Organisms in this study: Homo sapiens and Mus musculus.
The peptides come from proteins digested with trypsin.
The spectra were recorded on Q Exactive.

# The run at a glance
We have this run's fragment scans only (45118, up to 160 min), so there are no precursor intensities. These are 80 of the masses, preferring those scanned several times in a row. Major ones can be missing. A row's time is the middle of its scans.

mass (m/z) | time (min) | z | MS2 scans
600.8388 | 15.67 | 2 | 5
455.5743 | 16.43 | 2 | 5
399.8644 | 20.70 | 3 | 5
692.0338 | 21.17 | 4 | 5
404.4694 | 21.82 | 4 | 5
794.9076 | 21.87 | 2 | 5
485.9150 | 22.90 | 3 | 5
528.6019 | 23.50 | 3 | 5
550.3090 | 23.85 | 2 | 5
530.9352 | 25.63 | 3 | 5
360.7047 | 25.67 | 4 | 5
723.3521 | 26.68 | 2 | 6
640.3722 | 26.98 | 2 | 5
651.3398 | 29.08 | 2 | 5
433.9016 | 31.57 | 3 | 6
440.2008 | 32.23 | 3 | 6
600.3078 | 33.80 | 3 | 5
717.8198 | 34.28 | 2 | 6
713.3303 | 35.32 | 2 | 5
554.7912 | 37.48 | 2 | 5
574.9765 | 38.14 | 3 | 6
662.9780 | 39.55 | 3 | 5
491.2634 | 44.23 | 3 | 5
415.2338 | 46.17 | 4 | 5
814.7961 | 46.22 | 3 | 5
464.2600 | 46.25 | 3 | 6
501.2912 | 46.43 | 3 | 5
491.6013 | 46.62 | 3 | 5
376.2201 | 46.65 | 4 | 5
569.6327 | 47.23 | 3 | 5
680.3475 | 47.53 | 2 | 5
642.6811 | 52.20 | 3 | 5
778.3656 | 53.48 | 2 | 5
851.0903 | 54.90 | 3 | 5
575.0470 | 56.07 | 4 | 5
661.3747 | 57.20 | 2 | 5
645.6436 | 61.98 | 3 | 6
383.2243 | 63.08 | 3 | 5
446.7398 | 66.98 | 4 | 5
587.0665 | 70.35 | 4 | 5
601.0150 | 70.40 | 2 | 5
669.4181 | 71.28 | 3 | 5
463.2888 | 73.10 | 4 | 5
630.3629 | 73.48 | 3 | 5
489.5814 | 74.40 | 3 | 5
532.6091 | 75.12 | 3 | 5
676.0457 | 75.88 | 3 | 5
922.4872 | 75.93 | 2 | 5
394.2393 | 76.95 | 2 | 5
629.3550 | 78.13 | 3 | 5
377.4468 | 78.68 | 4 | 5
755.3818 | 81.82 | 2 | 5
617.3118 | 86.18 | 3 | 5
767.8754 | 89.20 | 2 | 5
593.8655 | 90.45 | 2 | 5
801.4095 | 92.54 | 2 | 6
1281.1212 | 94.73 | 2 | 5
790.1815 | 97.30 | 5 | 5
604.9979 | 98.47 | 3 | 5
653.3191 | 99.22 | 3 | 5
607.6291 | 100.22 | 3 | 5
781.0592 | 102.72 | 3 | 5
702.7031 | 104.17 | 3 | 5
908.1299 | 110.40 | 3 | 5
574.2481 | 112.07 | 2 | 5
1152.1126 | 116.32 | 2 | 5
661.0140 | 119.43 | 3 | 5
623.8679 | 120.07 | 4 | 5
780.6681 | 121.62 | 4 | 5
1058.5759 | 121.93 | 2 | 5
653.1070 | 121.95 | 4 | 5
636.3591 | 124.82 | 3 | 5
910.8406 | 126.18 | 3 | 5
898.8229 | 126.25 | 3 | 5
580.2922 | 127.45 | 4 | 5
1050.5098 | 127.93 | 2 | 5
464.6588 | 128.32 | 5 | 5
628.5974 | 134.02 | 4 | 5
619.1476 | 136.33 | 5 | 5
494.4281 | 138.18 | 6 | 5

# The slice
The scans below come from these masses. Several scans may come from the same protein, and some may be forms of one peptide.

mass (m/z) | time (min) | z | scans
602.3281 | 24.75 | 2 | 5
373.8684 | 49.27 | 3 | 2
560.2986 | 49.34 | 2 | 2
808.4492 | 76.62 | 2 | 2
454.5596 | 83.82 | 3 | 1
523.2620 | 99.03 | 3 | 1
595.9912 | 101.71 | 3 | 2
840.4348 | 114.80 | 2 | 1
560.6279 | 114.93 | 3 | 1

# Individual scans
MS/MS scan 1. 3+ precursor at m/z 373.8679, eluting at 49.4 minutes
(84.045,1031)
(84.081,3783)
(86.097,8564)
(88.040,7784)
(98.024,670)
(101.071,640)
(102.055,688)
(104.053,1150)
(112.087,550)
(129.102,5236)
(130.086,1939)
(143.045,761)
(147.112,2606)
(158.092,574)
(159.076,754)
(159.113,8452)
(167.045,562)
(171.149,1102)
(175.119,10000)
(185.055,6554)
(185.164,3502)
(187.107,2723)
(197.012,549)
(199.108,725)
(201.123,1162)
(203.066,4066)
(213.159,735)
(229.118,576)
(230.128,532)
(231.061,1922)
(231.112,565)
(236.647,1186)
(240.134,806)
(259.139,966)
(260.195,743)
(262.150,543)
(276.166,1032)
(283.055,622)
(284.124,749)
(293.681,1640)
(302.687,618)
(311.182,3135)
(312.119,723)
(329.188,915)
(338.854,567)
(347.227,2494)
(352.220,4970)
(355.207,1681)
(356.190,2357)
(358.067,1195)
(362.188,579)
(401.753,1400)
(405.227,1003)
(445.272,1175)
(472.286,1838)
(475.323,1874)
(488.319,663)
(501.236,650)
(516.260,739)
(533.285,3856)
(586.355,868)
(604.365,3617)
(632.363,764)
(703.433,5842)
Matched peaks:
y(1): 147.112
y(2): 260.195
y(3): 347.227
y(4): 475.323
y(5): 604.365
y(5)++: 302.687
y(6): 703.433
y(6)++: 352.220
y(7)++: 401.753
y(8)++: 445.272
b(2): 231.061
y(1)-H2O: 129.102
y(1)-NH3: 130.086
y(5)-H2O: 586.355
y(5)-H2O++: 293.681
a(1): 88.040
a(2): 203.066
E-H2O immonium: 84.045
K-NH3 immonium: 84.081
L/I immonium: 86.097
E immonium: 102.055
Match: DDSVVEKSLK (prob. 0.99)
Protein: Mitochondrial proton/calcium exchanger protein (LETM1, O95202)

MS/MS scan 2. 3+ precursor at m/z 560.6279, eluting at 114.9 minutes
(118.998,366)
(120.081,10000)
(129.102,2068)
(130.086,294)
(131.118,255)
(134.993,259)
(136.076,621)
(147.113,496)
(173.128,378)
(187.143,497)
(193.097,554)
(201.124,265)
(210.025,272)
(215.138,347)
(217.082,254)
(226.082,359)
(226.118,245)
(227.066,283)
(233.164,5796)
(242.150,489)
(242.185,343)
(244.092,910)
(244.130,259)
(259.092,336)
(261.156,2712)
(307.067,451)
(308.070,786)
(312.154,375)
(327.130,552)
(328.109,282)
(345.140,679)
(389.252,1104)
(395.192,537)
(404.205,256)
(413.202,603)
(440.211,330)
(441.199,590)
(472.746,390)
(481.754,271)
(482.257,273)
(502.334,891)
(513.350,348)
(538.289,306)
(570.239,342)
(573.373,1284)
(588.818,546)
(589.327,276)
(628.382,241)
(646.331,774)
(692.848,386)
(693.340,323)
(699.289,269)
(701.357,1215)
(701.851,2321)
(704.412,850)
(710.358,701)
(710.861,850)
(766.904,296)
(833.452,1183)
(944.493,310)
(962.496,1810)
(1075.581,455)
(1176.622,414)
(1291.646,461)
Matched peaks:
y(1): 147.113
y(3): 389.252
y(4): 502.334
y(5): 573.373
y(6): 704.412
y(7): 833.452
y(8): 962.496
y(8)++: 481.754
y(9): 1075.581
y(9)++: 538.289
y(10): 1176.622
y(10)++: 588.818
y(11)++: 646.331
y(13)++: 766.904
b(2): 261.156
b(12)++: 710.358
y(1)-H2O: 129.102
y(1)-NH3: 130.086
y(2)-NH3: 244.130
y(8)-H2O: 944.493
y(8)-H2O++: 472.746
b(6)-NH3: 701.357
b(12)-NH3++: 701.851
a(2): 233.164
int TI-CO: 187.143
int TI: 215.138
int DT: 217.082
int LQ: 242.150
int LK: 242.185
int QD: 244.092
int EE: 259.092
int QDT-H2O: 327.130
int QDT: 345.140
F immonium: 120.081
y(8)++ M+1: 482.257
b(12)++ M+1: 710.861
Match: FLQDTIEEMALKNK (prob. 0.99)
Protein: Mitochondrial proton/calcium exchanger protein (LETM1, O95202)

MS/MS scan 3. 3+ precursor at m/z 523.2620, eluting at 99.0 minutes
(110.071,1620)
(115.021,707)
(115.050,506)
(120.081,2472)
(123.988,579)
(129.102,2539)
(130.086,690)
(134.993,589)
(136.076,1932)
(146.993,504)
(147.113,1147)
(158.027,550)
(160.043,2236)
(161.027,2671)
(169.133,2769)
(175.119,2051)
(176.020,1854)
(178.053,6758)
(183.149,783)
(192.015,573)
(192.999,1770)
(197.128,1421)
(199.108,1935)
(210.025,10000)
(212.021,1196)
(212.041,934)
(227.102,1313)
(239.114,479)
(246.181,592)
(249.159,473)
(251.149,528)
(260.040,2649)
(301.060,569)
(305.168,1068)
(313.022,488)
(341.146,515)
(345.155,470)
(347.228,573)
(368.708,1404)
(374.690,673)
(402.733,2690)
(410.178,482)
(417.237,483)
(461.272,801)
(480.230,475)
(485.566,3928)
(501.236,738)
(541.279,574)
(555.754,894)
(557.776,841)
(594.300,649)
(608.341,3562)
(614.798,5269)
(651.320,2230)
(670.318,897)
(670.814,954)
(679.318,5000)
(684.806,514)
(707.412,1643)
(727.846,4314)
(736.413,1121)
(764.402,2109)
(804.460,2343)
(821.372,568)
Matched peaks:
y(1): 175.119
y(4)++: 305.168
y(7)++: 501.236
y(8)++: 557.776
y(9)++: 614.798
y(10)++: 679.318
y(11)++: 727.846
y(11)+++: 485.566
y(6)-NH3: 821.372
y(10)-H2O++: 670.318
a(2): 183.149
int PEN: 341.146
F immonium: 120.081
Y immonium: 136.076
y(10)-H2O++ M+1: 670.814
Match: LPENLYNDRMFR (prob. 0.99)
Protein: Cytochrome b-c1 complex subunit 7 (UQCRB, P14927)
Likely interfering peptide: GGQTHLGLPVFNTVK (3+), giving b(2) 115.050, y(1) 147.113, y(2) 246.181, y(3) 347.228, y(4) 461.272, b(6) 594.300, y(5) 608.341, b(7) 651.320, y(6) 707.412, b(8) 764.402, y(7) 804.460

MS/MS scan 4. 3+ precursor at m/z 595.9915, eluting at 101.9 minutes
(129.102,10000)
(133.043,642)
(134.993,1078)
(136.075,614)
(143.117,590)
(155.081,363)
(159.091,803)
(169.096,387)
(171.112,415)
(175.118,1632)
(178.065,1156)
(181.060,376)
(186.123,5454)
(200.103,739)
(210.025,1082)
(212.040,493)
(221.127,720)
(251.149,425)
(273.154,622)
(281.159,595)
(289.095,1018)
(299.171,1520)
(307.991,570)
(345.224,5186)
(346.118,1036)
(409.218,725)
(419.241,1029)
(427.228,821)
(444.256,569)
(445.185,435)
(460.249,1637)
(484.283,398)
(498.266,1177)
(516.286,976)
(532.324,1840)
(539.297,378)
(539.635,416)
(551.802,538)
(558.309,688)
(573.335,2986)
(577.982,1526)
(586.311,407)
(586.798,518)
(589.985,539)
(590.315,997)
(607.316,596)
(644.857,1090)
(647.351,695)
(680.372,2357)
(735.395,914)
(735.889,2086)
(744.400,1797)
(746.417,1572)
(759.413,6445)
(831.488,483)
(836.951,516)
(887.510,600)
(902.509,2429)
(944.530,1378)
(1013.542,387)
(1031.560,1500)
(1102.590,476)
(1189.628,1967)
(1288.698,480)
Matched peaks:
y(1): 175.118
y(3): 345.224
y(4): 460.249
y(5): 573.335
y(6): 759.413
y(7): 887.510
y(7)++: 444.256
y(8): 944.530
y(9): 1031.560
y(9)++: 516.286
y(10): 1102.590
y(10)++: 551.802
y(11): 1189.628
y(12): 1288.698
y(12)++: 644.857
y(13)++: 680.372
y(14)++: 744.400
y(15)+++: 539.297
y(16)++: 836.951
y(16)+++: 558.309
b(3): 299.171
b(4): 427.228
b(5): 498.266
b(12)++: 607.316
y(9)-H2O: 1013.542
y(11)-H2O++: 586.311
y(14)-H2O++: 735.395
y(14)-NH3++: 735.889
b(3)-H2O: 281.159
b(4)-H2O: 409.218
precursor-H2O+++: 589.985
precursor-NH3+++: 590.315
int AV-CO: 143.117
int AV: 171.112
int GK: 186.123
int QA: 200.103
int SGK: 273.154
W immonium: 159.091
y(15)+++ M+1: 539.635
Match: (ac)-AGKQAVSASGKWLDGIR (prob. 0.55) or AGK(ac)QAVSASGKWLDGIR (prob. 0.40)
Protein: Cytochrome b-c1 complex subunit 7 (UQCRB, P14927)

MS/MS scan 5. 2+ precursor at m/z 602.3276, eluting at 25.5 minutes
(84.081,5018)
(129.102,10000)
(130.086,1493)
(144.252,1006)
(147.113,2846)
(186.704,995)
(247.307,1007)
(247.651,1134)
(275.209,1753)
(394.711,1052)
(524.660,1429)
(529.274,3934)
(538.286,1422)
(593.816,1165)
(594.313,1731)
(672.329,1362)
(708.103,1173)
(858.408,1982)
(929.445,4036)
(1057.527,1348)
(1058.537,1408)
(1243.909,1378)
Matched peaks:
y(1): 147.113
y(2): 275.209
b(5): 672.329
b(6): 858.408
b(7): 929.445
b(8)++: 529.274
y(1)-H2O: 129.102
y(1)-NH3: 130.086
precursor-NH3++: 593.816
K-NH3 immonium: 84.081
Match: KEREEWAKK (prob. 0.99)
Protein: Cytochrome b-c1 complex subunit 7 (UQCRB, P14927)

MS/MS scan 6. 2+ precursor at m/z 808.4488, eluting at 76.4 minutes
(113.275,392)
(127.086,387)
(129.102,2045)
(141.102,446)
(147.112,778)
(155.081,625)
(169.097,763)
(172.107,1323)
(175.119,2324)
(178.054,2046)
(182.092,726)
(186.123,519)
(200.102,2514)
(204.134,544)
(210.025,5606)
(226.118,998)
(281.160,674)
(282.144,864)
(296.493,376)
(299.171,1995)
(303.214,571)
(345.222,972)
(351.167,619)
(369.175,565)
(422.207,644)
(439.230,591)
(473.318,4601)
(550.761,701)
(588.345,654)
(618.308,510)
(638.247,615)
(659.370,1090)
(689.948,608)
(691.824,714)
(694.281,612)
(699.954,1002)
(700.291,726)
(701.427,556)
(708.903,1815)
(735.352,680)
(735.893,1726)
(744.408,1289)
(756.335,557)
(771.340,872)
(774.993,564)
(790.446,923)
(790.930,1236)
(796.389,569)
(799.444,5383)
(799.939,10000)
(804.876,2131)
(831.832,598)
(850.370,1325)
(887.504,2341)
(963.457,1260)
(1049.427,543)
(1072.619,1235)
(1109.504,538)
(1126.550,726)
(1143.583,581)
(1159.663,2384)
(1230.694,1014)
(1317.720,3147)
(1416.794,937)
Matched peaks:
y(1): 147.112
y(2): 303.214
y(4): 473.318
y(5): 588.345
y(6): 701.427
y(7): 887.504
y(9): 1072.619
y(10): 1159.663
y(11): 1230.694
y(12): 1317.720
y(12)++: 659.370
y(13): 1416.794
y(13)++: 708.903
y(14)++: 744.408
b(2): 200.102
b(3): 299.171
b(11): 1143.583
y(1)-H2O: 129.102
y(14)-NH3++: 735.893
b(2)-H2O: 182.092
b(3)-H2O: 281.160
b(3)-NH3: 282.144
b(4)-NH3: 369.175
b(5)-H2O: 439.230
b(11)-NH3: 1126.550
a(2): 172.107
precursor-H2O++: 799.444
precursor-NH3++: 799.939
int GK: 186.123
Match: QAVSASGKWLDGIRK (prob. 0.99)
Protein: Cytochrome b-c1 complex subunit 7 (UQCRB, P14927)

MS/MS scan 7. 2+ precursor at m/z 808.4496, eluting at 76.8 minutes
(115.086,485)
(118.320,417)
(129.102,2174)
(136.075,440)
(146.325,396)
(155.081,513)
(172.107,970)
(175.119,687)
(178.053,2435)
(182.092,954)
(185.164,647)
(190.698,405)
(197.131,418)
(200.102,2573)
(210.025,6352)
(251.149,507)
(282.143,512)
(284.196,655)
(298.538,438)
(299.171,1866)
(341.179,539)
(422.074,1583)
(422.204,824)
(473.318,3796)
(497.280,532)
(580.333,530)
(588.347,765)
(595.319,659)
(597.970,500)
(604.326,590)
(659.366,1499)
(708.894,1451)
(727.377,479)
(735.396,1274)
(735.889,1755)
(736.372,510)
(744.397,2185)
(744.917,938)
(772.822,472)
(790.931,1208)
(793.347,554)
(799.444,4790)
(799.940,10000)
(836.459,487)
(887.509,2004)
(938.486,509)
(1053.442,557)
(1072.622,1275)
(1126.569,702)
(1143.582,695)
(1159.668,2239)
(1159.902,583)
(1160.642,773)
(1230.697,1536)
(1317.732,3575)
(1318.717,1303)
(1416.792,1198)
Same precursor as scan 6 and at about the same time. Shared peaks include that scan's y(7), y(9), y(10), y(11), y(12), y(12)++, y(13) and y(13)++.
Matched peaks:
y(4): 473.318
y(5): 588.347
y(7): 887.509
y(9): 1072.622
y(10): 1159.668
y(10)++: 580.333
y(11): 1230.697
y(12): 1317.732
y(12)++: 659.366
y(13): 1416.792
y(13)++: 708.894
b(2): 200.102
b(3): 299.171
b(11): 1143.582
b(14)++: 735.396
y(1)-H2O: 129.102
b(2)-H2O: 182.092
b(3)-NH3: 282.143
b(11)-NH3: 1126.569
a(2): 172.107
precursor-H2O++: 799.444
precursor-NH3++: 799.940
Match: QAVSASGKWLDGIRK (prob. 0.99)
Protein: Cytochrome b-c1 complex subunit 7 (UQCRB, P14927)

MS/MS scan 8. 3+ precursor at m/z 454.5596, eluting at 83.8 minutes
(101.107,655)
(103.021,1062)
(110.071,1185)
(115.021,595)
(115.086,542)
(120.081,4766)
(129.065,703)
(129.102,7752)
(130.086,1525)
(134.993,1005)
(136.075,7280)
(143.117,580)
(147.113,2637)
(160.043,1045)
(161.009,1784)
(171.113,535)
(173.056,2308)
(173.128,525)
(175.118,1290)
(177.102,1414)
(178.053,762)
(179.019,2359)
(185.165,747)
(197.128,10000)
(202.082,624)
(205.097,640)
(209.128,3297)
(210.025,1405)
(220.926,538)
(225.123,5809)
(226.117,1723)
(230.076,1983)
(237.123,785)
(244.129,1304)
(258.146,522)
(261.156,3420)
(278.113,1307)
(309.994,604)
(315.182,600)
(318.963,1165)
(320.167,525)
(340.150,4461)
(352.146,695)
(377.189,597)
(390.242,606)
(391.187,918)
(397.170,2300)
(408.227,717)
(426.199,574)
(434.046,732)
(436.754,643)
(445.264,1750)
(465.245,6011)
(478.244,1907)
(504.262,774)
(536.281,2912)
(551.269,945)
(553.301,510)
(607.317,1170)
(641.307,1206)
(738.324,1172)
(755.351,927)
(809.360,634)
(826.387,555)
Matched peaks:
y(1): 147.113
y(2): 261.156
y(3): 408.227
y(4): 465.245
y(5): 536.281
y(6): 607.317
b(2): 315.182
b(3): 478.244
b(4): 641.307
b(5): 755.351
b(6): 826.387
y(1)-H2O: 129.102
y(1)-NH3: 130.086
y(2)-NH3: 244.129
b(5)-NH3: 738.324
b(6)-NH3: 809.360
a(1): 101.107
F immonium: 120.081
Y immonium: 136.075
Match: KWYYNAAGFNK (prob. 0.99)
Protein: Cytochrome b-c1 complex subunit 7 (UQCRB, P14927)

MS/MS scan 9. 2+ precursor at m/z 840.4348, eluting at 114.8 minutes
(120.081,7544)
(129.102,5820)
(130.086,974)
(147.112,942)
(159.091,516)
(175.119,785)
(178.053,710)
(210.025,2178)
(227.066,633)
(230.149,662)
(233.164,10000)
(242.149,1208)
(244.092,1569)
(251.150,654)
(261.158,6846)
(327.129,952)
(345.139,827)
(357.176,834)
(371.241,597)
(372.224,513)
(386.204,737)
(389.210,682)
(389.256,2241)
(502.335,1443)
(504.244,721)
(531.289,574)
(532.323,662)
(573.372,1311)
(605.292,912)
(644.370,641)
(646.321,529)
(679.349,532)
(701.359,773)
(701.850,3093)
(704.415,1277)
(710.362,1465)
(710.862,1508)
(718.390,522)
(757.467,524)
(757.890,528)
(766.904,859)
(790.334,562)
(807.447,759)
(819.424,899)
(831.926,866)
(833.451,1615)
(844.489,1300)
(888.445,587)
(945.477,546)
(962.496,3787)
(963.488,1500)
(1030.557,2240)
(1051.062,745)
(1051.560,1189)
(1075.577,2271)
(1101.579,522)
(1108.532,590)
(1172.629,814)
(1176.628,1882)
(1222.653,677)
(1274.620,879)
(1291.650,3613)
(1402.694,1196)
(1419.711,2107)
The same neutral mass as scan 2, in a different charge state and at about the same time. Recurring here: scan 2's y(5), y(6), y(7), y(8), y(9), y(10), y(11)++ and y(13)++.
Matched peaks:
y(1): 147.112
y(3): 389.256
y(4): 502.335
y(5): 573.372
y(6): 704.415
y(7): 833.451
y(8): 962.496
y(9): 1075.577
y(10): 1176.628
y(11): 1291.650
y(11)++: 646.321
y(13)++: 766.904
b(2): 261.158
b(4): 504.244
b(5): 605.292
b(12): 1419.711
b(12)++: 710.362
y(1)-H2O: 129.102
y(1)-NH3: 130.086
y(3)-H2O: 371.241
y(3)-NH3: 372.224
y(8)-NH3: 945.477
y(13)-H2O++: 757.890
b(6)-NH3: 701.359
b(12)-NH3: 1402.694
b(12)-NH3++: 701.850
a(2): 233.164
precursor-NH3++: 831.926
int LQ: 242.149
int QD: 244.092
int QDT-H2O: 327.129
int QDT: 345.139
int LQD: 357.176
F immonium: 120.081
b(12)++ M+1: 710.862
Match: FLQDTIEEMALKNK (prob. 0.99)
Protein: Mitochondrial proton/calcium exchanger protein (LETM1, O95202)

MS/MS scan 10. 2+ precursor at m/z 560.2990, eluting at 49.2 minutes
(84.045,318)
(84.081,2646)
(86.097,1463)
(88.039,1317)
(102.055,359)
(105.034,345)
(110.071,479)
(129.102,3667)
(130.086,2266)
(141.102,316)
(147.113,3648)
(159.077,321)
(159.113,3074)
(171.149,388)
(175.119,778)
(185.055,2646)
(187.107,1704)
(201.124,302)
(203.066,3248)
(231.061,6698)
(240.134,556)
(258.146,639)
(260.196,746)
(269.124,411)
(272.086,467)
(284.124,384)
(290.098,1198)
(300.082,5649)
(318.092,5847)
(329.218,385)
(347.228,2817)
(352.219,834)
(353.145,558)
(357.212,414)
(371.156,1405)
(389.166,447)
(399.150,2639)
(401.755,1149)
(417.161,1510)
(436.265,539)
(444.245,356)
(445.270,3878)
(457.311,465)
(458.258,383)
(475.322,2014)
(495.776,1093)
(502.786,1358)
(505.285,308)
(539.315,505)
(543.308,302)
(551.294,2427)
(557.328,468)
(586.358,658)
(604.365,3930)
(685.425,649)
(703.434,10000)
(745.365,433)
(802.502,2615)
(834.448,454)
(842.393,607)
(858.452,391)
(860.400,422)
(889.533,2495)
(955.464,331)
Same neutral mass as scan 1, in a different charge state and at about the same time. The peaks in common include that scan's y(2), y(3), y(4), y(5), y(6), y(6)++, y(7)++ and y(8)++.
Matched peaks:
y(1): 147.113
y(2): 260.196
y(3): 347.228
y(4): 475.322
y(5): 604.365
y(6): 703.434
y(6)++: 352.219
y(7): 802.502
y(7)++: 401.755
y(8): 889.533
y(8)++: 445.270
y(9)++: 502.786
b(2): 231.061
b(3): 318.092
b(4): 417.161
b(8): 860.400
y(1)-H2O: 129.102
y(1)-NH3: 130.086
y(3)-H2O: 329.218
y(4)-H2O: 457.311
y(5)-H2O: 586.358
y(6)-H2O: 685.425
y(8)-H2O++: 436.265
b(3)-H2O: 300.082
b(4)-H2O: 399.150
b(8)-H2O: 842.393
b(9)-H2O: 955.464
a(1): 88.039
a(2): 203.066
a(3): 290.098
a(4): 389.166
precursor-H2O++: 551.294
int SV-CO: 159.113
int SV: 187.107
int SL: 201.124
int EK-H2O: 240.134
int EK: 258.146
int VEK: 357.212
int VEKS: 444.245
int EKSL: 458.258
E-H2O immonium: 84.045
K-NH3 immonium: 84.081
L/I immonium: 86.097
E immonium: 102.055
Match: DDSVVEKSLK (prob. 0.99)
Protein: Mitochondrial proton/calcium exchanger protein (LETM1, O95202)

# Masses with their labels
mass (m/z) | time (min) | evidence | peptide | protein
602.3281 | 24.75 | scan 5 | KEREEWAKK | UQCRB
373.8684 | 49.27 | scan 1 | DDSVVEKSLK | LETM1
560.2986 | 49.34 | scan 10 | DDSVVEKSLK | LETM1
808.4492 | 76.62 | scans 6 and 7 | QAVSASGKWLDGIRK | UQCRB
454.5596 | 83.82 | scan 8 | KWYYNAAGFNK | UQCRB
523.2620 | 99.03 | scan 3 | LPENLYNDRMFR | UQCRB
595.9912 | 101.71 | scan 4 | (ac)-AGKQAVSASGKWLDGIR (site uncertain) | UQCRB
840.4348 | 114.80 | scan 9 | FLQDTIEEMALKNK | LETM1
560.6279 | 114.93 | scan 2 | FLQDTIEEMALKNK | LETM1

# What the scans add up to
- Scans 1, 2, 9 and 10: 2 peptides of Mitochondrial proton/calcium exchanger protein (LETM1, O95202). These scans cover residues 116-125 and 263-276 of its 739 residues.
- Scans 3, 4, 5, 6, 7 and 8: 5 peptides of Cytochrome b-c1 complex subunit 7 (UQCRB, P14927). These scans cover residues 2-29, 51-62 and 103-111 of its 111 residues.